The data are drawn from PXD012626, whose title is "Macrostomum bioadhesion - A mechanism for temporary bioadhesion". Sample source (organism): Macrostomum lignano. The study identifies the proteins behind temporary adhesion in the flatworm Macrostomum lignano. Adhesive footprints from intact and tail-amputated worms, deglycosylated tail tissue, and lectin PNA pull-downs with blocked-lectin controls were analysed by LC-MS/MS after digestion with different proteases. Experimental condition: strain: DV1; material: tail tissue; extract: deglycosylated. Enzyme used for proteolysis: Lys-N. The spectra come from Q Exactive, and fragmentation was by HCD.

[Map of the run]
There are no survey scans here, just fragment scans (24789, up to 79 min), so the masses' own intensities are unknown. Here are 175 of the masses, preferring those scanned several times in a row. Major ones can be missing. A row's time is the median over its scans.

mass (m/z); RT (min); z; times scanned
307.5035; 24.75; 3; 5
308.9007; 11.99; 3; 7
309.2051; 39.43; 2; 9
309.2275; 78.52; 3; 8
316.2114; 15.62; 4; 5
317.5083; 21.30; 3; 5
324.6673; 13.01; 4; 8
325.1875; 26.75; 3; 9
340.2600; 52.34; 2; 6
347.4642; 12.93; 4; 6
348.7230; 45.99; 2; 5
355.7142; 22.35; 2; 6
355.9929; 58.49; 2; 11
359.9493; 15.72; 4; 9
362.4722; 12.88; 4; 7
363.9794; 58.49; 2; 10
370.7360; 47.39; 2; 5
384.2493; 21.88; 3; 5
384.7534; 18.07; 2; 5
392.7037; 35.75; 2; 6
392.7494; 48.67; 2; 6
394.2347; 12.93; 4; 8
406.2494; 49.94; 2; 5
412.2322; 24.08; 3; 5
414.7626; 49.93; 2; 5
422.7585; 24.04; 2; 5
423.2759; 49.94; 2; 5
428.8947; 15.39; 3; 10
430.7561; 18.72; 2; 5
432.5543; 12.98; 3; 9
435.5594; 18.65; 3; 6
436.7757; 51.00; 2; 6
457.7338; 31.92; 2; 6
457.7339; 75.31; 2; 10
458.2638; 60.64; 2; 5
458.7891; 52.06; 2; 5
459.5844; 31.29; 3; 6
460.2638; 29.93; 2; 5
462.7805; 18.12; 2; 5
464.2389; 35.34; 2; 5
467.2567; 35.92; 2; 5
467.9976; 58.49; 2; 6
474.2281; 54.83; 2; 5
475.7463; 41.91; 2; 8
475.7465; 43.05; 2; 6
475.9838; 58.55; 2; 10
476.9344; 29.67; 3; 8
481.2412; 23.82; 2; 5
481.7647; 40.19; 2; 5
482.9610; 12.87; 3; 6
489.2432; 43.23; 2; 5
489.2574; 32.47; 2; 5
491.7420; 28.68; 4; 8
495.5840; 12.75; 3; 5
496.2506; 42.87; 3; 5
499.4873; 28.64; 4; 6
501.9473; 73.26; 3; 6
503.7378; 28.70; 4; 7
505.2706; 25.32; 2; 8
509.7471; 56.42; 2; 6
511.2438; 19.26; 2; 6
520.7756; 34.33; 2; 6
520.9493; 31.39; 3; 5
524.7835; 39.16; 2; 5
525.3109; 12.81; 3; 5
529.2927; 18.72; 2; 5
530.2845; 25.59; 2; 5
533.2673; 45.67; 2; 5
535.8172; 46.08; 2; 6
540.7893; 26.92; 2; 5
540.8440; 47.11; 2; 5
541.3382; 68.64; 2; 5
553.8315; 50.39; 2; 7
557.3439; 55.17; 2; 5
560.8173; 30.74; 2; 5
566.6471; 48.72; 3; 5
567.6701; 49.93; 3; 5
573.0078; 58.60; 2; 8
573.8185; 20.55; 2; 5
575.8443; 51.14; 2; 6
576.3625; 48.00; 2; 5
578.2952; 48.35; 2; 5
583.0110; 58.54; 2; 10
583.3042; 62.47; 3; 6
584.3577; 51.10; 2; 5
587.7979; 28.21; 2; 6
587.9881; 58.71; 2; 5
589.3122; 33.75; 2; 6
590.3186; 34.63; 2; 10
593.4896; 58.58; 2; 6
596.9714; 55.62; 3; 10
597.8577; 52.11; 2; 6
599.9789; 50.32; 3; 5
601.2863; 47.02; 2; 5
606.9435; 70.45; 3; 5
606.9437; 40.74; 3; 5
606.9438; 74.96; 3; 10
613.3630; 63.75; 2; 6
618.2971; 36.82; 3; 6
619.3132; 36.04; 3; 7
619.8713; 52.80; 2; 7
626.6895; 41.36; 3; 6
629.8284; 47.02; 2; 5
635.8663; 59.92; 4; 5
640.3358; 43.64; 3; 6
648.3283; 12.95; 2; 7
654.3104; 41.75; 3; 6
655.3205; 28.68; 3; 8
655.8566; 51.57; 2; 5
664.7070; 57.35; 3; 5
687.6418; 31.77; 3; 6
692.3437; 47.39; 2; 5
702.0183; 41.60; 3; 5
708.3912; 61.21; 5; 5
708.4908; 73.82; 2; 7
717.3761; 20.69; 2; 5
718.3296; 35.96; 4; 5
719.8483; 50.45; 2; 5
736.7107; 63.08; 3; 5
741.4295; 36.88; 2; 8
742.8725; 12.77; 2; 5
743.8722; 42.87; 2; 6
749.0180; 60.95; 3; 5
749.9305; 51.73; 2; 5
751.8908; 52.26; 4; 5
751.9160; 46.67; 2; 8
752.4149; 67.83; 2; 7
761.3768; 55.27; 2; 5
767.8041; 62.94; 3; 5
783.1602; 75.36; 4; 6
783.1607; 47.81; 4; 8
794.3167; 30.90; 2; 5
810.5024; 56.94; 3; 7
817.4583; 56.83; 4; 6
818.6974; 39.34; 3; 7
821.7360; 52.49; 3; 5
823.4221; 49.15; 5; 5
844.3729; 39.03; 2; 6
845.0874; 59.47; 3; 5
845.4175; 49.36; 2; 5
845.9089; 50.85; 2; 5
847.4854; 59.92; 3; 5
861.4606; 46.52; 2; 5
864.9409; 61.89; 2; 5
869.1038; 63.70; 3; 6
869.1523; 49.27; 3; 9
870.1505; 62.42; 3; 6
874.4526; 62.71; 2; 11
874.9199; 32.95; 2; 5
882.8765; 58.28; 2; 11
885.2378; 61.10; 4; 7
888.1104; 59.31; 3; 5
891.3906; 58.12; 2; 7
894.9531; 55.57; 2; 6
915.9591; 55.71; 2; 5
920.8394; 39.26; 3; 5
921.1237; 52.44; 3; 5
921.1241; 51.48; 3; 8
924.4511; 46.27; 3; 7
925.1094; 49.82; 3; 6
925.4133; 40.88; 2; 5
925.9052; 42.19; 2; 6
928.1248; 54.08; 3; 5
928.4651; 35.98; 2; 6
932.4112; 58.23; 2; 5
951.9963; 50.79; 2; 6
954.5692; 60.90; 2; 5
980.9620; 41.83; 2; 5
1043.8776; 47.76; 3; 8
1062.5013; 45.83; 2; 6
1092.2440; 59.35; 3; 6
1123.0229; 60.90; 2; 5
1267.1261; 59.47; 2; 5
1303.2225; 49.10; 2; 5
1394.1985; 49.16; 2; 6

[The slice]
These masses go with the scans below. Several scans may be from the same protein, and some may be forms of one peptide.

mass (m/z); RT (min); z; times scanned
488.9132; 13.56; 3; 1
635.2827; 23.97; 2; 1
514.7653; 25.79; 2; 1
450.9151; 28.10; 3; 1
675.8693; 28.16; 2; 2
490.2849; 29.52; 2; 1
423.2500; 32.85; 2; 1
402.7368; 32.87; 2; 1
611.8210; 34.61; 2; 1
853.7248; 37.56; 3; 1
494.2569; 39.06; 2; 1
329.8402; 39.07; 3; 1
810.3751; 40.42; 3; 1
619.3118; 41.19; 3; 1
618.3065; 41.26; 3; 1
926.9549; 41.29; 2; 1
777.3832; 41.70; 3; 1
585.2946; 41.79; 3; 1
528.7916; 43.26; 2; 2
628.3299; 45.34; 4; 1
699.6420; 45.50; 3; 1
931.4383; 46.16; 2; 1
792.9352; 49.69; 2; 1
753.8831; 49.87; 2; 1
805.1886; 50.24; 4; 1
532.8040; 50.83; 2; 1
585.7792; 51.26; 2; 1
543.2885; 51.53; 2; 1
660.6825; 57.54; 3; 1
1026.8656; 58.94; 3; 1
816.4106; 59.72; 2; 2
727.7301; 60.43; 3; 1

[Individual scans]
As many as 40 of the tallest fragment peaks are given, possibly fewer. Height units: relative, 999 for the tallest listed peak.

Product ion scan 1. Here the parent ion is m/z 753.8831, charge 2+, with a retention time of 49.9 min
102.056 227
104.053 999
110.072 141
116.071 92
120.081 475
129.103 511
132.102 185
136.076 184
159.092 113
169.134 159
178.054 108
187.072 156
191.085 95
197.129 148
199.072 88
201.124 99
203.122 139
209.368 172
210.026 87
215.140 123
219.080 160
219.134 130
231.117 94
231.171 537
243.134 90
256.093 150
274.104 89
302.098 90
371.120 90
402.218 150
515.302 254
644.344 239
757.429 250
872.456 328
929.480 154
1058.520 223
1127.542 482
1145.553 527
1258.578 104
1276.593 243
Annotated peaks: 102.056 E immonium, 104.053 M immonium, 132.102 y1, 187.072 internal GE, 191.085 internal SM-CO, 203.122 internal MV-CO, 215.140 internal IE-CO, 219.080 internal SM, 231.117 internal MV, 231.171 y2, 243.134 internal IE, 256.093 internal GES-H2O, 274.104 internal GES, 302.098 internal DGE, 402.218 b3, 515.302 b4, 644.344 b5, 757.429 b6, 872.456 b7, 929.480 b8, 1058.520 b9, 1127.542 b10-H2O, 1145.553 b10, 1258.578 b11-H2O, 1276.593 b11
Possible sequences:
  KC(cam)IIELDGESMVI: confident
Protein: Vitellogenin domain-containing protein (BOX15_Mlig024341g3, A0A267GF58)

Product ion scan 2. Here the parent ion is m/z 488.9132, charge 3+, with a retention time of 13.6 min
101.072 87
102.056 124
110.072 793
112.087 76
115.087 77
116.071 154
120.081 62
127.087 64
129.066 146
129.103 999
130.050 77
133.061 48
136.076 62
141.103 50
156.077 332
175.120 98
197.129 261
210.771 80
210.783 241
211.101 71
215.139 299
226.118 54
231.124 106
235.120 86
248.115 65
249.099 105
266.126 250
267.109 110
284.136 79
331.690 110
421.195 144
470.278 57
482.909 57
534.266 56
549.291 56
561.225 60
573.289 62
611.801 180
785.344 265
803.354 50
Annotated peaks: 101.072 Q immonium, 102.056 a1, 110.072 H immonium, 112.087 R-NH3 immonium, 156.077 y1, 211.101 y3++, 215.139 a2, 266.126 y2-H2O, 267.109 y2-NH3, 284.136 y2, 331.690 y5++, 421.195 y3, 482.909 parent-H2O+++, 549.291 y4, 611.801 y10++, 785.344 b7-H2O, 803.354 b7
Possible sequences:
  EISDRSDLKHQH: confident
Protein: Vitellogenin domain-containing protein (BOX15_Mlig024341g3, A0A267GF58)

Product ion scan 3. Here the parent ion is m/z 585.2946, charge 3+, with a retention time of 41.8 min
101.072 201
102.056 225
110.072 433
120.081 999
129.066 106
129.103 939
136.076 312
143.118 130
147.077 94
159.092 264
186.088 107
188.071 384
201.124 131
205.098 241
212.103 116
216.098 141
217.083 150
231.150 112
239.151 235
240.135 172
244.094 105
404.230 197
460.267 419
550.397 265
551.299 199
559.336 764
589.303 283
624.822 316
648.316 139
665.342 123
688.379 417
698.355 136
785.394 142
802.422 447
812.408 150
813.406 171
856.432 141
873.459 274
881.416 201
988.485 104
Annotated peaks: 101.072 Q immonium, 102.056 E immonium, 120.081 F immonium, 159.092 W immonium, 186.088 internal AN, 205.098 y1, 216.098 internal NT, 217.083 internal TD, 239.151 b2-H2O, 240.135 b2-NH3, 244.094 internal NE, 404.230 b3, 460.267 y3, 551.299 b4, 559.336 y4, 648.316 b5-NH3, 665.342 b5, 688.379 y5, 785.394 y6-NH3, 802.422 y6, 856.432 y7-NH3, 873.459 y7, 881.416 b7, 988.485 y8
Possible sequences:
  KQFFNTDANEVRVW: confident
Protein: Vitellogenin domain-containing protein (BOX15_Mlig024341g3, A0A267GF58)

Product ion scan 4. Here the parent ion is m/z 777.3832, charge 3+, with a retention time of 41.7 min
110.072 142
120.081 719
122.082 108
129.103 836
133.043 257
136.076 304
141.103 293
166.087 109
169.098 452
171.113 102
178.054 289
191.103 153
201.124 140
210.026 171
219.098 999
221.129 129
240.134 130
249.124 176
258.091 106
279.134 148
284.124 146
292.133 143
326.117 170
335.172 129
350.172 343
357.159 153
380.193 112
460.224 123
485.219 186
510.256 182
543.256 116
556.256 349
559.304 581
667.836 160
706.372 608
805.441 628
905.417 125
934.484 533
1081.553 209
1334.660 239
Annotated peaks: 120.081 F immonium, 133.043 C(cam) immonium, 171.113 b3-NH3++, 559.304 y5, 706.372 y6, 805.441 y7, 934.484 y8, 1081.553 y9
Possible sequences:
  KTKDLSSC(cam)TNNFEVFPRMGV: probable
Protein: Vitellogenin domain-containing protein (BOX15_Mlig024341g3, A0A267GF58)

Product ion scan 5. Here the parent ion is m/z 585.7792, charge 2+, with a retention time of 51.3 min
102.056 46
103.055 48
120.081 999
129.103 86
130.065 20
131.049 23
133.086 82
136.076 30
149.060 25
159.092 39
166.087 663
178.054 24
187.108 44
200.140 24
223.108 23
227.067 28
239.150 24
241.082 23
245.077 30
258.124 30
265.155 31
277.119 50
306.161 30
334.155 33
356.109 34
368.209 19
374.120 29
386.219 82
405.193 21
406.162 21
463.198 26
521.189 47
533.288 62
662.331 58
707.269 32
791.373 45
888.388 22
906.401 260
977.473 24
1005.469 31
Annotated peaks: 102.056 E immonium, 120.081 F immonium, 159.092 W immonium, 166.087 y1, 200.140 b2, 227.067 internal ED-H2O, 245.077 internal ED, 258.124 internal AW, 265.155 y2, 277.119 internal FE, 306.161 internal WF-CO, 334.155 internal WF, 356.109 internal EED-H2O, 368.209 b3-H2O, 374.120 internal EED, 386.219 b3, 405.193 internal AWF, 406.162 internal FEE, 463.198 internal WFE, 521.189 internal FEED, 533.288 b4, 662.331 b5, 791.373 b6, 888.388 b7-H2O, 906.401 b7, 977.473 a8, 1005.469 b8
Possible sequences:
  KAWFEEDVF: confident
Protein: Vitellogenin domain-containing protein (BOX15_Mlig024341g3, A0A267GF58)

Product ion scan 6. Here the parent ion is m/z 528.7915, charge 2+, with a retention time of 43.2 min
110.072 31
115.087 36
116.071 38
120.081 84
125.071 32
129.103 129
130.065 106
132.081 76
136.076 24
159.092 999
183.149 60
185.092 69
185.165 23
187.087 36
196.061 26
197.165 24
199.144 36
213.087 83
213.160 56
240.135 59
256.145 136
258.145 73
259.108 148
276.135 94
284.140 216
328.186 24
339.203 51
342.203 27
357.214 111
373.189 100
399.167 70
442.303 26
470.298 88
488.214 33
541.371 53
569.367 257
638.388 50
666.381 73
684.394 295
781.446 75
Annotated peaks: 159.092 W immonium, 185.092 internal DP-CO, 185.165 internal VL-CO, 213.087 internal DP, 213.160 internal VL, 240.135 b2-H2O, 256.145 internal PW-CO, 258.145 b2, 276.135 y2, 284.140 internal PW, 328.186 internal LVD, 339.203 b3-H2O, 342.203 internal EVL, 357.214 b3, 373.189 y3, 399.167 internal DPW, 442.303 a4, 470.298 b4, 488.214 y4, 541.371 a5, 569.367 b5, 666.381 b6-H2O, 684.394 b6, 781.446 b7
Possible sequences:
  KEVLVDPWA: confident
Protein: Vitellogenin domain-containing protein (BOX15_Mlig024341g3, A0A267GF58)

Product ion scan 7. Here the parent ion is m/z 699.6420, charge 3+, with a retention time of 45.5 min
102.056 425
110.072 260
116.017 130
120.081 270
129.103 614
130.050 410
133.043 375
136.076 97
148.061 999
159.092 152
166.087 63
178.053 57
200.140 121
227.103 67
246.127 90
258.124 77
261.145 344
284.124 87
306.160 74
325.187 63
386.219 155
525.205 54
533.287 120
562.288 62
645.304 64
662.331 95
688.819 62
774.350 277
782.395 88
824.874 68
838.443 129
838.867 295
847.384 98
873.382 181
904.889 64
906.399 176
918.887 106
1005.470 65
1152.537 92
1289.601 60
Compared with scan 5, this peptide measures about 926.36 Da heavier. Recurring here: that scan's b2, b3, b4, b5, b7 and b8.
Annotated peaks: 102.056 E immonium, 110.072 H immonium, 120.081 F immonium, 130.050 y1-H2O, 133.043 C(cam) immonium, 148.061 y1, 159.092 W immonium, 200.140 b2, 258.124 internal AW, 261.145 y2, 386.219 b3, 533.287 b4, 645.304 b10++, 662.331 b5, 688.819 b11++, 774.350 b13++, 838.867 b14++, 906.399 b7, 918.887 b15++, 1005.470 b8, 1152.537 b9, 1289.601 b10
Possible sequences:
  KAWFEEDVFHSGNEC(cam)LE: confident
Protein: Vitellogenin domain-containing protein (BOX15_Mlig024341g3, A0A267GF58)

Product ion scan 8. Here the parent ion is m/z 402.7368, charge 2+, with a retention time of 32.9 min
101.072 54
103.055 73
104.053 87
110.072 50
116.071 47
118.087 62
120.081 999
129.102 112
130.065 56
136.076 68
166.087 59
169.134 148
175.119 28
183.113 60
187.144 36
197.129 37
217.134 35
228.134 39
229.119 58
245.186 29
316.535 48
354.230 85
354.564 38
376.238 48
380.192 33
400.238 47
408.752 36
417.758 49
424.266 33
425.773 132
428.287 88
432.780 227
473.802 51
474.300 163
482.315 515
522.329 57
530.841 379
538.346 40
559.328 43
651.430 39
Annotated peaks: 101.072 Q immonium, 104.053 M immonium, 118.087 y1, 228.134 y2-H2O, 229.119 y2-NH3, 428.287 b4, 559.328 b5
Possible sequences:
  KSVLMQV: likely
Protein: Vitellogenin domain-containing protein (BOX15_Mlig024341g3, A0A267GF58), if the peptide is right

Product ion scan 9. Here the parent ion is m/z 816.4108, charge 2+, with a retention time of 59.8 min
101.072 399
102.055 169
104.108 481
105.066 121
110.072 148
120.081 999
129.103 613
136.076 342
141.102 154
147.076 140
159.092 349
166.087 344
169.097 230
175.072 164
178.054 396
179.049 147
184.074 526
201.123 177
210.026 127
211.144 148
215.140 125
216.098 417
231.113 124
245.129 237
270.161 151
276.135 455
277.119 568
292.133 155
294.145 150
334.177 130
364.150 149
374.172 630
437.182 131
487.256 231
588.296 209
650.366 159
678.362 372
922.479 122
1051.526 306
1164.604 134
Annotated peaks: 101.072 Q immonium, 102.055 E immonium, 120.081 F immonium, 136.076 Y immonium, 159.092 W immonium, 166.087 y1, 276.135 y2-H2O, 277.119 y2-NH3, 294.145 y2, 364.150 y3-NH3, 374.172 internal PFE, 437.182 internal SYW, 487.256 internal PFEI, 650.366 a5, 678.362 b5, 922.479 b7, 1051.526 b8, 1164.604 b9
Possible sequences:
  KLSYWPFEISSQF: confident
Protein: Vitellogenin domain-containing protein (BOX15_Mlig024341g3, A0A267GF58)

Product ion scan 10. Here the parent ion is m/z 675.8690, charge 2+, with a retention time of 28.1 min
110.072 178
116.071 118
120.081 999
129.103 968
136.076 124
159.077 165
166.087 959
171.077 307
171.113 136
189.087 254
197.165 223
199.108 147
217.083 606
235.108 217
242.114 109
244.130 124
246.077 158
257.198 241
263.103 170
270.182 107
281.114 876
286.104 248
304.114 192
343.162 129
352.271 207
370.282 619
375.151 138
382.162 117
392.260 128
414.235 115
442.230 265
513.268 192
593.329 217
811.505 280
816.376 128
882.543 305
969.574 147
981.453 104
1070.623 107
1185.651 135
Annotated peaks: 120.081 F immonium, 159.077 internal AS, 166.087 y1, 171.077 internal TS-H2O, 171.113 internal VA, 189.087 internal TS, 199.108 internal PT, 217.083 internal TD, 244.130 internal SGV, 257.198 b2, 263.103 y2-H2O, 281.114 y2, 286.104 internal STD-H2O, 304.114 internal STD, 343.162 internal PTSG, 352.271 b3-H2O, 370.282 b3, 375.151 internal ASTD, 382.162 y3, 442.230 internal PTSGV, 513.268 internal PTSGVA, 593.329 b12++, 811.505 b8, 882.543 b9, 969.574 b10, 981.453 y10, 1070.623 b11, 1185.651 b12
Possible sequences:
  KKLPTSGVASTDF: confident
Protein: Vitellogenin domain-containing protein (BOX15_Mlig024341g3, A0A267GF58)

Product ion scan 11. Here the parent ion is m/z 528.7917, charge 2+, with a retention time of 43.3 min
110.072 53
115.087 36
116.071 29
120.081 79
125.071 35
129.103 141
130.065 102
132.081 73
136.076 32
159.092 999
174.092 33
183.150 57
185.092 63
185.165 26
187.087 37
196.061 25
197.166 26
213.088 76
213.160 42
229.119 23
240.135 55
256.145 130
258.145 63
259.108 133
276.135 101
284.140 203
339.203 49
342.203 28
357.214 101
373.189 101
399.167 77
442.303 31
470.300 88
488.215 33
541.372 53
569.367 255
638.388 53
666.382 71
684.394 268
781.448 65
The same precursor as scan 6 and at about the same time. The peaks in common include scan 6's b3, b4, b5, b6, b7, y2, y3 and y4.
Annotated peaks: 159.092 W immonium, 185.092 internal DP-CO, 185.165 internal VL-CO, 213.088 internal DP, 213.160 internal VL, 229.119 internal EV, 240.135 b2-H2O, 256.145 internal PW-CO, 258.145 b2, 276.135 y2, 284.140 internal PW, 339.203 b3-H2O, 342.203 internal EVL, 357.214 b3, 373.189 y3, 399.167 internal DPW, 442.303 a4, 470.300 b4, 488.215 y4, 541.372 a5, 569.367 b5, 666.382 b6-H2O, 684.394 b6, 781.448 b7
Possible sequences:
  KEVLVDPWA: confident
Protein: Vitellogenin domain-containing protein (BOX15_Mlig024341g3, A0A267GF58)

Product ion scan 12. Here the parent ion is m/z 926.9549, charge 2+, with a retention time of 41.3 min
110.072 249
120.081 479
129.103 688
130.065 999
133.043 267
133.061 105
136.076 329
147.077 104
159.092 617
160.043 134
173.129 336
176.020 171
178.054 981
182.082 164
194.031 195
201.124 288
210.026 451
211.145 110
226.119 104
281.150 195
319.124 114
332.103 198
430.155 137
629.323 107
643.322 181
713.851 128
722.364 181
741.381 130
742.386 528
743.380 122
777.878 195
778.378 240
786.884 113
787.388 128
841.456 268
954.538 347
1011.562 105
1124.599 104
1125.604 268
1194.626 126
Annotated peaks: 133.043 C(cam) immonium, 136.076 Y immonium, 159.092 W immonium, 182.082 y1, 211.145 b2-NH3, 281.150 y2, 332.103 internal GNC(cam), 643.322 b11++, 742.386 b6, 777.878 b13-H2O++, 778.378 b13-NH3++, 786.884 b13++, 787.388 b13++ isotope, 841.456 b7, 954.538 b8, 1011.562 b9, 1125.604 b10
Possible sequences:
  KVRENDVLGNC(cam)WTVY: confident
Protein: Vitellogenin domain-containing protein (BOX15_Mlig024341g3, A0A267GF58)

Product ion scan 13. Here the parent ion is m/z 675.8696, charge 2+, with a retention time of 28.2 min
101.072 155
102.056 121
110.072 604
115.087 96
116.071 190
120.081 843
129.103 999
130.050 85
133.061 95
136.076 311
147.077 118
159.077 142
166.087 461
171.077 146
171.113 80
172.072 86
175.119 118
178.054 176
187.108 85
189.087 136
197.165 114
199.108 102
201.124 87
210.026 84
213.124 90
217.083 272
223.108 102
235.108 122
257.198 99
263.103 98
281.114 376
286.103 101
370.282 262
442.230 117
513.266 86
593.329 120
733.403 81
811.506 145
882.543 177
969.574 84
Same precursor as scan 10 and at about the same time. The peaks in common include that scan's b2, b3, b8, b9, b10, b12++, y1 and y2.
Annotated peaks: 120.081 F immonium, 166.087 y1, 257.198 b2, 263.103 y2-H2O, 281.114 y2, 370.282 b3, 442.230 internal PTSGV, 513.266 internal PTSGVA, 593.329 b12++, 811.506 b8, 882.543 b9, 969.574 b10
Possible sequences:
  KKLPTSGVASTDF: confident
Protein: Vitellogenin domain-containing protein (BOX15_Mlig024341g3, A0A267GF58)

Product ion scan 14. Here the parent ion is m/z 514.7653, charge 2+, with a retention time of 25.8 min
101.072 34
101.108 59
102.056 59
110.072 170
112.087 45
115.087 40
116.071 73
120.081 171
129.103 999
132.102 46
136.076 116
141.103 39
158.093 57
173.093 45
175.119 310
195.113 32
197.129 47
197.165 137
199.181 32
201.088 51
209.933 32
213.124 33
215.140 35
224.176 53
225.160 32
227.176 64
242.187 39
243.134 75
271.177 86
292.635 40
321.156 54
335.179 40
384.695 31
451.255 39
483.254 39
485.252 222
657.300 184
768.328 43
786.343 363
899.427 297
Annotated peaks: 101.108 a1, 102.056 E immonium, 112.087 R-NH3 immonium, 120.081 F immonium, 136.076 Y immonium, 158.093 y1-NH3, 175.119 y1, 215.140 internal LE-CO, 224.176 b2-H2O, 225.160 b2-NH3, 242.187 b2, 243.134 internal LE, 321.156 y2-NH3, 485.252 y3, 657.300 y5, 768.328 y6-H2O, 786.343 y6, 899.427 y7
Possible sequences:
  KLEGDFYR via the M+1 peak: confident
Protein: Vitellogenin domain-containing protein (BOX15_Mlig024341g3, A0A267GF58)

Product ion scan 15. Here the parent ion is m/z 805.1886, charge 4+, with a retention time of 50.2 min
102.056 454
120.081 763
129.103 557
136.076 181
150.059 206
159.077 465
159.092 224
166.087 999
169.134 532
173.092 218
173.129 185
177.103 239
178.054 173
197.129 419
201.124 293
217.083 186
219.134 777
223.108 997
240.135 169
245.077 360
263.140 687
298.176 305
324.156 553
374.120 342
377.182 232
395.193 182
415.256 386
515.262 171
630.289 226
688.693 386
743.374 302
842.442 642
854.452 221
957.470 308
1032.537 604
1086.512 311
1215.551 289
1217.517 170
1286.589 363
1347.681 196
Annotated peaks: 102.056 E immonium, 120.081 F immonium, 173.092 b3++, 201.124 y2-H2O, 219.134 y2, 298.176 internal TPV, 415.256 y4, 688.693 b18+++, 854.452 b15++, 1032.537 b18++
Possible sequences:
  KTDVQFLQHRGPSNVIENPVLSELTPVTV: possible
Protein: Vitellogenin domain-containing protein (BOX15_Mlig024341g3, A0A267GF58), if the peptide is right

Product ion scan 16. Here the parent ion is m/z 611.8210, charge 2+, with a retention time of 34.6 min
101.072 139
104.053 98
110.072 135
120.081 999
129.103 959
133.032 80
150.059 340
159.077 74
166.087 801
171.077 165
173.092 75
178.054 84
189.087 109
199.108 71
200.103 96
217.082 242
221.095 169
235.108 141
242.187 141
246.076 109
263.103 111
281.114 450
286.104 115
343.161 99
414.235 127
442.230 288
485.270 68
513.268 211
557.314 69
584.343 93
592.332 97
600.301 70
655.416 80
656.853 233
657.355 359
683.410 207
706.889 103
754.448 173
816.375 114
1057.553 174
Against scan 10, this peptide measures about 128.10 Da lighter. The peaks in common include that scan's y1 and y2. Shifted by that mass: that scan's b3 to 242.187 (b2 here), b8 to 683.410 (b7 here), b9 to 754.448 (b8 here), b12 to 1057.553 (b11 here).
Annotated peaks: 120.081 F immonium, 166.087 y1, 242.187 b2, 263.103 y2-H2O, 281.114 y2, 343.161 internal PTSG, 442.230 internal PTSGV, 513.268 internal PTSGVA, 584.343 b6, 655.416 a7, 683.410 b7, 754.448 b8, 1057.553 b11
Possible sequences:
  KLPTSGVASTDF: confident
Protein: Vitellogenin domain-containing protein (BOX15_Mlig024341g3, A0A267GF58)

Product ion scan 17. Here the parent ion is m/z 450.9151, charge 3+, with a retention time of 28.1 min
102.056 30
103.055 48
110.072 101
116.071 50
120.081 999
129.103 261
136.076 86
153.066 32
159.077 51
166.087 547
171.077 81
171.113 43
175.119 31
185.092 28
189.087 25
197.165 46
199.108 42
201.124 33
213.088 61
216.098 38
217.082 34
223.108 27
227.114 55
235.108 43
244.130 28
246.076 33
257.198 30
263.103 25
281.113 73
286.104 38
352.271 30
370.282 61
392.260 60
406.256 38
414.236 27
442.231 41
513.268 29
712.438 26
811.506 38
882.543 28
Same neutral mass as scan 10, at another charge and at about the same time. Recurring here: scan 10's b2, b3, b8, b9, y1 and y2.
Annotated peaks: 120.081 F immonium, 129.103 b2++, 159.077 internal AS, 166.087 y1, 171.077 internal TS-H2O, 171.113 internal VA, 189.087 internal TS, 199.108 internal PT, 217.082 internal TD, 244.130 internal SGV, 257.198 b2, 263.103 y2-H2O, 281.113 y2, 352.271 b3-H2O, 370.282 b3, 406.256 b8++, 442.231 internal PTSGV, 513.268 internal PTSGVA, 712.438 b7, 811.506 b8, 882.543 b9
Possible sequences:
  KKLPTSGVASTDF: confident
Protein: Vitellogenin domain-containing protein (BOX15_Mlig024341g3, A0A267GF58)

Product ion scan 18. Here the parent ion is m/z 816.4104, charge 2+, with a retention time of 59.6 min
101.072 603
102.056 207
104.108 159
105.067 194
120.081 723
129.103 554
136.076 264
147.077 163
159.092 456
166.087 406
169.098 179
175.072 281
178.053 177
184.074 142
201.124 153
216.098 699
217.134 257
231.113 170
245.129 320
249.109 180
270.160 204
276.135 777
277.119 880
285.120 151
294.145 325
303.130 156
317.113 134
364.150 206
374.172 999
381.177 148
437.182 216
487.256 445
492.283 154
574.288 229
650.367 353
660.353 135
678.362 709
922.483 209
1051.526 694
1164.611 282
Same precursor as scan 9 and at about the same time. Recurring here: scan 9's b5, b7, b8, b9, y1 and y2.
Annotated peaks: 101.072 Q immonium, 102.056 E immonium, 120.081 F immonium, 136.076 Y immonium, 147.077 internal SS-CO, 159.092 W immonium, 166.087 y1, 175.072 internal SS, 201.124 internal LS, 216.098 internal SQ, 217.134 internal PF-CO, 245.129 internal PF, 276.135 y2-H2O, 277.119 y2-NH3, 285.120 internal SSQ-H2O, 294.145 y2, 303.130 internal SSQ, 364.150 y3-NH3, 374.172 internal PFE, 381.177 y3, 437.182 internal SYW, 487.256 internal PFEI, 492.283 b4, 574.288 internal PFEIS, 650.367 a5, 660.353 b5-H2O, 678.362 b5, 922.483 b7, 1051.526 b8, 1164.611 b9
Possible sequences:
  KLSYWPFEISSQF: confident
Protein: Vitellogenin domain-containing protein (BOX15_Mlig024341g3, A0A267GF58)

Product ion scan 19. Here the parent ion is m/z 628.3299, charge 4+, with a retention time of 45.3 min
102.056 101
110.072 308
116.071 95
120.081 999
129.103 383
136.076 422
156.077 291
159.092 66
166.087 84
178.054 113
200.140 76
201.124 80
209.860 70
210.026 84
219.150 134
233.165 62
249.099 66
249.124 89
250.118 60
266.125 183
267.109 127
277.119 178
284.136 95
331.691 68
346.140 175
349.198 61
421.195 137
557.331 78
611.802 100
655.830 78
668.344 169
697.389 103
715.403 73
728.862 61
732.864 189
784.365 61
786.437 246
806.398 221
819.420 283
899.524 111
Relative to scan 2, the neutral mass is about 1045.57 Da heavier. Shared peaks include scan 2's y1, y2, y3, y5++ and y10++.
Annotated peaks: 102.056 E immonium, 110.072 H immonium, 120.081 F immonium, 156.077 y1, 201.124 internal SL, 249.124 internal FE-CO, 266.125 y2-H2O, 267.109 y2-NH3, 277.119 internal FE, 284.136 y2, 331.691 y5++, 349.198 b7-H2O++, 421.195 y3, 557.331 b5, 611.802 y10++, 668.344 y11++, 715.403 b7, 732.864 y12++, 786.437 b8, 806.398 y13++, 899.524 b9
Possible sequences:
  KLDSLASALFEISDRSDLKHQH: confident
Protein: Vitellogenin domain-containing protein (BOX15_Mlig024341g3, A0A267GF58)

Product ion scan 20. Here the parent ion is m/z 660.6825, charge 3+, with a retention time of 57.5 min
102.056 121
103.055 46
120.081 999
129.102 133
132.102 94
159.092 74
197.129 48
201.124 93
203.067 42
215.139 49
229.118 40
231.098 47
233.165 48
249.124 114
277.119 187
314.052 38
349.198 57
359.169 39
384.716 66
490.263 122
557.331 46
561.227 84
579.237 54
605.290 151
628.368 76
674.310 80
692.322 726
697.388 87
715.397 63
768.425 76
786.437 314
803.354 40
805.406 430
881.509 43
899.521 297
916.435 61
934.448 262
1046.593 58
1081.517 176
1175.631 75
Compared with scan 19, the neutral mass is about 530.26 Da lighter. Shared peaks include that scan's b5, b7, b8 and b9.
Annotated peaks: 102.056 E immonium, 120.081 F immonium, 132.102 y1, 201.124 internal SL, 203.067 internal DS, 229.118 y2-H2O, 249.124 internal FE-CO, 277.119 internal FE, 349.198 b7-H2O++, 359.169 internal SDR, 384.716 b8-H2O++, 490.263 y4, 557.331 b5, 605.290 y5, 628.368 b6, 674.310 y6-H2O, 692.322 y6, 697.388 b7-H2O, 715.397 b7, 768.425 b8-H2O, 786.437 b8, 805.406 y7, 881.509 b9-H2O, 899.521 b9, 916.435 y8-H2O, 934.448 y8, 1046.593 b10, 1081.517 y9, 1175.631 b11
Possible sequences:
  KLDSLASALFEISDRSDL: confident
Protein: Vitellogenin domain-containing protein (BOX15_Mlig024341g3, A0A267GF58)

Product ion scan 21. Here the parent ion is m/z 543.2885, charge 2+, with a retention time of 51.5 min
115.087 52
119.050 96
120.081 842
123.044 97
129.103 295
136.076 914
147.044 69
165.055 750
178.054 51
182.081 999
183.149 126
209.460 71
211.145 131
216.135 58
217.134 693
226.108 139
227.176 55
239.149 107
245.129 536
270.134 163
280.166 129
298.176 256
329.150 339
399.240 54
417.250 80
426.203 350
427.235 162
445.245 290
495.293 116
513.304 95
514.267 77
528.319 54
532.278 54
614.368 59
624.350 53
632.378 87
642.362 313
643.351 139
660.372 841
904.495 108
Annotated peaks: 120.081 F immonium, 136.076 Y immonium, 182.081 y1, 183.149 internal PL-CO, 211.145 internal PL, 216.135 b2, 217.134 internal FP-CO, 245.129 internal FP, 280.166 internal SPL-H2O, 298.176 internal SPL, 329.150 y2, 426.203 y3, 445.245 internal PLSF, 495.293 b5-H2O, 513.304 b5, 632.378 a6, 642.362 b6-H2O, 643.351 b6-NH3, 660.372 b6, 904.495 b8
Possible sequences:
  KSPLSFPFY: confident
Protein: Vitellogenin domain-containing protein (BOX15_Mlig024341g3, A0A267GF58)

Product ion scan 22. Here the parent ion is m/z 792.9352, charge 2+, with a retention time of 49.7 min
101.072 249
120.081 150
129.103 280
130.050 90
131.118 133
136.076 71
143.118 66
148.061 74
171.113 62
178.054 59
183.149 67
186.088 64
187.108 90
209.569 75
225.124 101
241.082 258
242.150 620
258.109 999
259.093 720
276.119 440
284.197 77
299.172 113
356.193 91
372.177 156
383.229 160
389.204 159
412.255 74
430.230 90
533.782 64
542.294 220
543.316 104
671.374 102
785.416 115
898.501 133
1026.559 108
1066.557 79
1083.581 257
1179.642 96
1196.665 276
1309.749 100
Annotated peaks: 101.072 Q immonium, 130.050 y1-H2O, 143.118 internal GL-CO, 148.061 y1, 171.113 internal GL, 186.088 internal QG, 187.108 internal SV, 242.150 internal LQ, 258.109 y2-H2O, 259.093 y2-NH3, 276.119 y2, 284.197 internal GLL, 299.172 internal LQG, 356.193 internal LQN, 372.177 y3-NH3, 389.204 y3, 412.255 internal LQGL, 430.230 b4, 533.782 b10-NH3++, 542.294 b10++, 543.316 b5, 671.374 b6, 785.416 b7, 898.501 b8, 1026.559 b9, 1066.557 b10-NH3, 1083.581 b10, 1179.642 b11-NH3, 1196.665 b11, 1309.749 b12
Possible sequences:
  KSVDLQNLQGLLQE: confident
Protein: Vitellogenin domain-containing protein (BOX15_Mlig024341g3, A0A267GF58)

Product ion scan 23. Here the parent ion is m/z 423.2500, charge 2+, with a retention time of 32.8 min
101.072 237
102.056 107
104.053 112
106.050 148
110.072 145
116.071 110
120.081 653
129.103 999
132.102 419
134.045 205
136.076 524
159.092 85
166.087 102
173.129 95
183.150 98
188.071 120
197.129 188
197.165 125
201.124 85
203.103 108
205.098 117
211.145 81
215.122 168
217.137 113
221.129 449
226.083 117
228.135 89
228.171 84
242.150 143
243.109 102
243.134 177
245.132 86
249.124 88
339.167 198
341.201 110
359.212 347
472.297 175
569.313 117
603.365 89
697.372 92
Annotated peaks: 101.072 Q immonium, 104.053 M immonium, 132.102 y1, 211.145 b2-NH3, 228.135 b4-NH3++, 228.171 b2, 242.150 y2-H2O, 243.134 y2-NH3, 341.201 b3-H2O, 359.212 b3, 472.297 b4, 569.313 b5-NH3, 697.372 b6-NH3
Possible sequences:
  KVMLNQL: confident
Protein: Vitellogenin domain-containing protein (BOX15_Mlig024341g3, A0A267GF58)

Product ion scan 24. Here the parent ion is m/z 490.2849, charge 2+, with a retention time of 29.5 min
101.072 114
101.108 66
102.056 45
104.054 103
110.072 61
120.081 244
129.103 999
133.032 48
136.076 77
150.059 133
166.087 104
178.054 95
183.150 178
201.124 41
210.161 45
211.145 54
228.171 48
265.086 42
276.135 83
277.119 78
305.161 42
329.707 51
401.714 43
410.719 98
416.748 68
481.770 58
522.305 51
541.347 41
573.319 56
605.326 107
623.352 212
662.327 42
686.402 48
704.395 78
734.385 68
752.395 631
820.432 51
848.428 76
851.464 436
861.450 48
Annotated peaks: 101.108 a1, 102.056 E immonium, 120.081 F immonium, 166.087 y1, 201.124 internal SL, 210.161 b2-H2O, 211.145 b2-NH3, 228.171 b2, 305.161 y2-NH3, 481.770 parent-NH3++, 522.305 y4, 623.352 y5, 734.385 y6-H2O, 752.395 y6, 851.464 y7
Possible sequences:
  KVETSLRF: confident
Protein: Vitellogenin domain-containing protein (BOX15_Mlig024341g3, A0A267GF58)

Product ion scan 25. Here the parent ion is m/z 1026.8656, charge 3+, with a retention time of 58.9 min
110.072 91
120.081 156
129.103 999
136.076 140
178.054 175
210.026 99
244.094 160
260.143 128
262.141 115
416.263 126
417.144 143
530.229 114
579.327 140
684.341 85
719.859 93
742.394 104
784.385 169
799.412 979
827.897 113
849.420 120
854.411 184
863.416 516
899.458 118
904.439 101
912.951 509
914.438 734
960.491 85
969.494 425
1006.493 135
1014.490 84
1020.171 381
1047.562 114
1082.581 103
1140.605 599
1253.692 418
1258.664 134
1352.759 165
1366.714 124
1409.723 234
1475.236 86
Annotated peaks: 136.076 Y immonium, 260.143 b2, 416.263 y4, 579.327 y5, 684.341 b12++, 719.859 b13++, 742.394 y6, 784.385 b14++, 799.412 y7, 827.897 b15++, 854.411 b16-H2O++, 863.416 b16++, 904.439 b17-NH3++, 912.951 b17++, 914.438 y8, 960.491 b18-H2O++, 969.494 b18++, 1047.562 y19++, 1082.581 b20++, 1140.605 y10, 1253.692 y11, 1258.664 y23++, 1352.759 y12, 1409.723 y26++, 1475.236 y27++
Possible sequences:
  KMSSQTAYSRNLAESAVLLLDGYYGRAI via the M+1 peak: confident
Protein: Vitellogenin domain-containing protein (BOX15_Mlig024341g3, A0A267GF58)

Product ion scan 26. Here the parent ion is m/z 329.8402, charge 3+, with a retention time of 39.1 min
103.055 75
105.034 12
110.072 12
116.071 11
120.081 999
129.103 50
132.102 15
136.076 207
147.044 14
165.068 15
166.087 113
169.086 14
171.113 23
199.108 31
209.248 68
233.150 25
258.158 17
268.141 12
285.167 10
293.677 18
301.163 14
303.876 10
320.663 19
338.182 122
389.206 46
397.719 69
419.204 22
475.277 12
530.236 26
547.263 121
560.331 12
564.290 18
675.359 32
Annotated peaks: 120.081 F immonium, 166.087 y1, 285.167 internal QR, 338.182 b5++, 419.204 internal RFD, 547.263 internal QRFD, 560.331 b4, 675.359 b5
Possible sequences:
  KQRFDFF: probable
Protein: Vitellogenin domain-containing protein (BOX15_Mlig024341g3, A0A267GF58)

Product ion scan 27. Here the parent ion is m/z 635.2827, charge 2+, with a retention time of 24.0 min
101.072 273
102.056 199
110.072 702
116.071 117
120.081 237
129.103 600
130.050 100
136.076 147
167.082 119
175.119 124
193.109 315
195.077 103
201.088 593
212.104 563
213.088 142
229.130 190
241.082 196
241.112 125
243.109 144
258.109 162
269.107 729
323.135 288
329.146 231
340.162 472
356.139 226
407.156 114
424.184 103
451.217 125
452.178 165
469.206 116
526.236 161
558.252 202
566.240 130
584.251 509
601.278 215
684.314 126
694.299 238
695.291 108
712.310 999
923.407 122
Annotated peaks: 101.072 Q immonium, 102.056 E immonium, 110.072 H immonium, 201.088 y2-H2O, 212.104 internal PN, 241.112 a2, 243.109 internal NQ, 258.109 internal QE, 269.107 b2, 329.146 y3-H2O, 340.162 internal QPN, 356.139 b3, 451.217 b4-H2O, 469.206 internal PNQE, 526.236 b9++, 558.252 y5, 566.240 b5-H2O, 584.251 b5, 684.314 a6, 694.299 b6-H2O, 712.310 b6, 923.407 b8
Possible sequences:
  HMSIDQPNQEA: confident
Protein: Vitellogenin domain-containing protein (BOX15_Mlig024341g3, A0A267GF58)

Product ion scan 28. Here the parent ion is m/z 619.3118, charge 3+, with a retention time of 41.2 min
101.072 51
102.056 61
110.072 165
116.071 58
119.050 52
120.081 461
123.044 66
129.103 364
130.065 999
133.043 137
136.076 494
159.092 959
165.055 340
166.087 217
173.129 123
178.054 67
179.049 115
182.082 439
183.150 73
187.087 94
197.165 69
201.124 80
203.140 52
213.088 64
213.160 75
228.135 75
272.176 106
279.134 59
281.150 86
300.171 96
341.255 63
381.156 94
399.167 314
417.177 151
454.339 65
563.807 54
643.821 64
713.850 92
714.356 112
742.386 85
Annotated peaks: 102.056 E immonium, 133.043 C(cam) immonium, 136.076 Y immonium, 159.092 W immonium, 182.082 y1, 281.150 y2, 742.386 b6
Possible sequences:
  KVRENDVLGNC(cam)WTVY via the M+3 peak: possible
Protein: Vitellogenin domain-containing protein (BOX15_Mlig024341g3, A0A267GF58), if the peptide is right

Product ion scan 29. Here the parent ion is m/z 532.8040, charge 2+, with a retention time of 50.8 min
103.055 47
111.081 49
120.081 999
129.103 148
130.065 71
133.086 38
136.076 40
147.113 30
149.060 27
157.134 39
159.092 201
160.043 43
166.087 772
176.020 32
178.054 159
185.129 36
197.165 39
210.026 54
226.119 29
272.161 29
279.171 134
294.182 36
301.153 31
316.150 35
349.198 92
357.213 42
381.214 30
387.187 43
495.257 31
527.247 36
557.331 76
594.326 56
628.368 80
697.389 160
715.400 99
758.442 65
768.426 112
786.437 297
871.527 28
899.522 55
Against scan 20, this peptide measures about 915.43 Da lighter. The peaks in common include scan 20's b5, b6, b7, b8 and b9. Shifted by that mass: scan 20's y9 to 166.087 (y1 here).
Annotated peaks: 120.081 F immonium, 157.134 internal LA-CO, 166.087 y1, 185.129 internal LA, 272.161 internal SLA, 279.171 y2, 316.150 internal LDS, 349.198 b7-H2O++, 357.213 b3, 387.187 internal DSLA, 557.331 b5, 628.368 b6, 697.389 b7-H2O, 715.400 b7, 758.442 a8, 768.426 b8-H2O, 786.437 b8, 871.527 a9, 899.522 b9
Possible sequences:
  KLDSLASALF: confident
Protein: Vitellogenin domain-containing protein (BOX15_Mlig024341g3, A0A267GF58)

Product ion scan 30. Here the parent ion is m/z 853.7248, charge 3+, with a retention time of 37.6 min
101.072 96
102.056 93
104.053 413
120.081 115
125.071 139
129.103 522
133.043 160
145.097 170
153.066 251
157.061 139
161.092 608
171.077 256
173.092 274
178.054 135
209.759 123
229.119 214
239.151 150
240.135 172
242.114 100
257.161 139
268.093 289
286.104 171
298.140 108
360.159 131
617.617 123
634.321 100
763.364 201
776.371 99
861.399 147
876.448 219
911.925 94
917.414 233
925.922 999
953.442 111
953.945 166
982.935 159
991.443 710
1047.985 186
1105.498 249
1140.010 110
Annotated peaks: 101.072 Q immonium, 102.056 E immonium, 104.053 M immonium, 120.081 F immonium, 133.043 C(cam) immonium, 145.097 internal TA-CO, 161.092 y2, 173.092 internal TA, 229.119 internal LN(deam), 239.151 b2-H2O, 240.135 b2-NH3, 257.161 b2, 360.159 internal MLN(deam), 634.321 b5, 763.364 b6, 861.399 b14++, 876.448 b7, 917.414 b15-NH3++, 925.922 b15++, 982.935 b16-NH3++, 991.443 b16++, 1047.985 b17++, 1105.498 b18++, 1140.010 b19-H2O++
Possible sequences:
  KQTFEELC(cam)QETRGNEMLN(deam)STAA via the M+1 peak: probable
Protein: Vitellogenin domain-containing protein (BOX15_Mlig024341g3, A0A267GF58)

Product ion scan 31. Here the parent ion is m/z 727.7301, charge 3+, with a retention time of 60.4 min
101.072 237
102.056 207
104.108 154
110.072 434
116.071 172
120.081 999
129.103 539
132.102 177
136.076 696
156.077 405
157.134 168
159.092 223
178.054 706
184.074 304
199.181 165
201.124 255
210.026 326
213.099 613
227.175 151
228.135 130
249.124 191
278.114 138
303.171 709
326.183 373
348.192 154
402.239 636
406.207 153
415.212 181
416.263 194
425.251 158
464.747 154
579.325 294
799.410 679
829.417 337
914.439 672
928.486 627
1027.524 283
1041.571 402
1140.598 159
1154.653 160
Annotated peaks: 102.056 E immonium, 132.102 y1, 136.076 Y immonium, 406.207 b8-H2O++, 415.212 b8++, 416.263 y4, 464.747 b9++, 579.325 y5, 799.410 y7, 829.417 b8, 914.439 y8, 928.486 b9, 1027.524 y9, 1041.571 b10, 1140.598 y10, 1154.653 b11
Possible sequences:
  SRNLAESAVLLLDGYYGRAI: probable
Protein: Vitellogenin domain-containing protein (BOX15_Mlig024341g3, A0A267GF58)

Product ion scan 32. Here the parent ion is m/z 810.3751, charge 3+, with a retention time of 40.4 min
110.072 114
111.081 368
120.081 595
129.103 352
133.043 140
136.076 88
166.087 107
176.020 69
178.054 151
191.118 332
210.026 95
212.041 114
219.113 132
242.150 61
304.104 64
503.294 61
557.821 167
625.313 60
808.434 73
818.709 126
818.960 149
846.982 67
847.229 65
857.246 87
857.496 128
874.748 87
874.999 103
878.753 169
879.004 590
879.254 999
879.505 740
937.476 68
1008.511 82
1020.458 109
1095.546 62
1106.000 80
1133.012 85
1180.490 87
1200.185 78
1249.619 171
Annotated peaks: 120.081 F immonium, 133.043 C(cam) immonium, 166.087 y1, 191.118 a2, 219.113 b2, 625.313 y12++, 808.434 y7, 937.476 y8, 1008.511 y9, 1020.458 b10, 1095.546 y10, 1106.000 y21++, 1180.490 b11, 1249.619 y12
Possible sequences:
  AFEDGRVGGMC(cam)PGSAETRASLNF: probable
Protein: Vitellogenin domain-containing protein (BOX15_Mlig024341g3, A0A267GF58)

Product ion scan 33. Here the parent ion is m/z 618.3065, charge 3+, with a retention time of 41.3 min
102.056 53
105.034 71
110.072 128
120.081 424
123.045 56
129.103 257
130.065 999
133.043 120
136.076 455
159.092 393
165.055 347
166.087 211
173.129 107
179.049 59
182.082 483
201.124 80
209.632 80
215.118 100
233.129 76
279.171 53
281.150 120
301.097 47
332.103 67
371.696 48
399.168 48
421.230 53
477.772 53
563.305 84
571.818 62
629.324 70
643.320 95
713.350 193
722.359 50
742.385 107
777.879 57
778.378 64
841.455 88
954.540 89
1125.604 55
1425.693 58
Same neutral mass as scan 12, at another charge and at about the same time. Recurring here: that scan's b6, b7, b8, b10, b11++, y1 and y2.
Annotated peaks: 102.056 E immonium, 133.043 C(cam) immonium, 136.076 Y immonium, 159.092 W immonium, 182.082 y1, 281.150 y2, 332.103 internal GNC(cam), 371.696 b6++, 421.230 b7++, 477.772 b8++, 563.305 b10++, 643.320 b11++, 742.385 b6, 777.879 b13-H2O++, 778.378 b13-NH3++, 841.455 b7, 954.540 b8, 1125.604 b10
Possible sequences:
  KVRENDVLGNC(cam)WTVY: confident
Protein: Vitellogenin domain-containing protein (BOX15_Mlig024341g3, A0A267GF58)

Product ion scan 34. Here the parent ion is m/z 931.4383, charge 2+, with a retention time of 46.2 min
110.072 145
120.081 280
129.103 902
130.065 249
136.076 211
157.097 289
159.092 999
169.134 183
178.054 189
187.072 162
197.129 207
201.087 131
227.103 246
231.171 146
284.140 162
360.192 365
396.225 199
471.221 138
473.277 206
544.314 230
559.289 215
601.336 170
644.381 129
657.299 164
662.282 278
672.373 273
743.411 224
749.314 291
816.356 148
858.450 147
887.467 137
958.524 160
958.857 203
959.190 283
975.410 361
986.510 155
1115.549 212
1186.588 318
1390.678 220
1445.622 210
Annotated peaks: 159.092 W immonium, 231.171 y2, 471.221 internal PATSN, 657.299 internal PATSNW, 662.282 b6, 749.314 b7, 816.356 b15++, 887.467 y8, 975.410 b9, 1445.622 b14
Possible sequences:
  KESDAMSPEPATSNWLV: probable
Protein: Vitellogenin domain-containing protein (BOX15_Mlig024341g3, A0A267GF58)

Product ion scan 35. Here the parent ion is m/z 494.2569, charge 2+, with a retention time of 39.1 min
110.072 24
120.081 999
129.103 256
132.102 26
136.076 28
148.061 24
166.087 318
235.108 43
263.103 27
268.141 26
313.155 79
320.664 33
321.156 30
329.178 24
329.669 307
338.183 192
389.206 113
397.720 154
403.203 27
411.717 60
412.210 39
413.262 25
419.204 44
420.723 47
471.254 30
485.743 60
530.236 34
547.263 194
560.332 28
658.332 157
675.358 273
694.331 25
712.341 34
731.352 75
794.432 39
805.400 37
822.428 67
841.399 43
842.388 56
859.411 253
Same neutral mass as scan 26, at another charge and at about the same time. Recurring here: scan 26's b4, b5, b5++ and y1.
Annotated peaks: 120.081 F immonium, 166.087 y1, 235.108 internal FD-CO, 263.103 internal FD, 313.155 y2, 329.178 b5-H2O++, 329.669 b5-NH3++, 338.183 b5++, 403.203 b6-NH3++, 411.717 b6++, 413.262 b3, 419.204 internal RFD, 485.743 parent-NH3++, 547.263 internal QRFD, 560.332 b4, 658.332 b5-NH3, 675.358 b5, 731.352 y5, 794.432 a6, 805.400 b6-NH3, 822.428 b6, 841.399 y6-H2O, 842.388 y6-NH3, 859.411 y6
Possible sequences:
  KQRFDFF: confident
Protein: Vitellogenin domain-containing protein (BOX15_Mlig024341g3, A0A267GF58)

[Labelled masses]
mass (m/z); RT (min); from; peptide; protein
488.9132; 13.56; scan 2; EISDRSDLKHQH; Vitellogenin domain-containing protein (A0A267GF58)
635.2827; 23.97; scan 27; HMSIDQPNQEA; Vitellogenin domain-containing protein (A0A267GF58)
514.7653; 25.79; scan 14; KLEGDFYR via the M+1 peak; Vitellogenin domain-containing protein (A0A267GF58)
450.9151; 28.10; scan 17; KKLPTSGVASTDF; Vitellogenin domain-containing protein (A0A267GF58)
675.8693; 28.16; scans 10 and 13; KKLPTSGVASTDF; Vitellogenin domain-containing protein (A0A267GF58)
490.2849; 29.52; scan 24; KVETSLRF; Vitellogenin domain-containing protein (A0A267GF58)
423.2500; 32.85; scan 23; KVMLNQL; Vitellogenin domain-containing protein (A0A267GF58)
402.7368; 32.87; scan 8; KSVLMQV (uncertain); Vitellogenin domain-containing protein (A0A267GF58), if the peptide is right
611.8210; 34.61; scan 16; KLPTSGVASTDF; Vitellogenin domain-containing protein (A0A267GF58)
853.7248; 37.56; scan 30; KQTFEELC(cam)QETRGNEMLN(deam)STAA via the M+1 peak; Vitellogenin domain-containing protein (A0A267GF58)
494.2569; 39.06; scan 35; KQRFDFF; Vitellogenin domain-containing protein (A0A267GF58)
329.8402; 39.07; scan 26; KQRFDFF; Vitellogenin domain-containing protein (A0A267GF58)
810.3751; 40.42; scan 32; AFEDGRVGGMC(cam)PGSAETRASLNF; Vitellogenin domain-containing protein (A0A267GF58)
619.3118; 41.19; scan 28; KVRENDVLGNC(cam)WTVY via the M+3 peak (uncertain); Vitellogenin domain-containing protein (A0A267GF58), if the peptide is right
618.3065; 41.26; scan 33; KVRENDVLGNC(cam)WTVY; Vitellogenin domain-containing protein (A0A267GF58)
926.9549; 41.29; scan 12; KVRENDVLGNC(cam)WTVY; Vitellogenin domain-containing protein (A0A267GF58)
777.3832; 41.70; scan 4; KTKDLSSC(cam)TNNFEVFPRMGV; Vitellogenin domain-containing protein (A0A267GF58)
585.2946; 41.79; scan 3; KQFFNTDANEVRVW; Vitellogenin domain-containing protein (A0A267GF58)
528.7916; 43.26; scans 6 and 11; KEVLVDPWA; Vitellogenin domain-containing protein (A0A267GF58)
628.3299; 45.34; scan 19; KLDSLASALFEISDRSDLKHQH; Vitellogenin domain-containing protein (A0A267GF58)
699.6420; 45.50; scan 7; KAWFEEDVFHSGNEC(cam)LE; Vitellogenin domain-containing protein (A0A267GF58)
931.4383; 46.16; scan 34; KESDAMSPEPATSNWLV; Vitellogenin domain-containing protein (A0A267GF58)
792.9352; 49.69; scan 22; KSVDLQNLQGLLQE; Vitellogenin domain-containing protein (A0A267GF58)
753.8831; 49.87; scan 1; KC(cam)IIELDGESMVI; Vitellogenin domain-containing protein (A0A267GF58)
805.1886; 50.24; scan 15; KTDVQFLQHRGPSNVIENPVLSELTPVTV (uncertain); Vitellogenin domain-containing protein (A0A267GF58), if the peptide is right
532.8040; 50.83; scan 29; KLDSLASALF; Vitellogenin domain-containing protein (A0A267GF58)
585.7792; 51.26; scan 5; KAWFEEDVF; Vitellogenin domain-containing protein (A0A267GF58)
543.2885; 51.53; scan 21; KSPLSFPFY; Vitellogenin domain-containing protein (A0A267GF58)
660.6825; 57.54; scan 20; KLDSLASALFEISDRSDL; Vitellogenin domain-containing protein (A0A267GF58)
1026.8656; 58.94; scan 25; KMSSQTAYSRNLAESAVLLLDGYYGRAI via the M+1 peak; Vitellogenin domain-containing protein (A0A267GF58)
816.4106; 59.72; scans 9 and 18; KLSYWPFEISSQF; Vitellogenin domain-containing protein (A0A267GF58)
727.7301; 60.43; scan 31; SRNLAESAVLLLDGYYGRAI; Vitellogenin domain-containing protein (A0A267GF58)

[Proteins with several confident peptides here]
- Scans 1, 2, 3, 4, 5, 6, 7, 9, 10, 11, 12, 13, 14, 16, 17, 18, 19, 20, 21, 22, 23, 24, 25, 26, 27, 29, 30, 31, 32, 33, 34 and 35: 26 peptides of Vitellogenin domain-containing protein (BOX15_Mlig024341g3, A0A267GF58). These scans cover residues 150-172, 181-206, 216-235, 255-267, 292-299, 302-323, 333-362, 367-388, 442-465, 815-821, 847-860, 1167-1174, 1984-1996, 2991-2999, 3082-3090 and 3357-3398 of its 3662 residues. Scans 8, 15 and 28 may belong here too.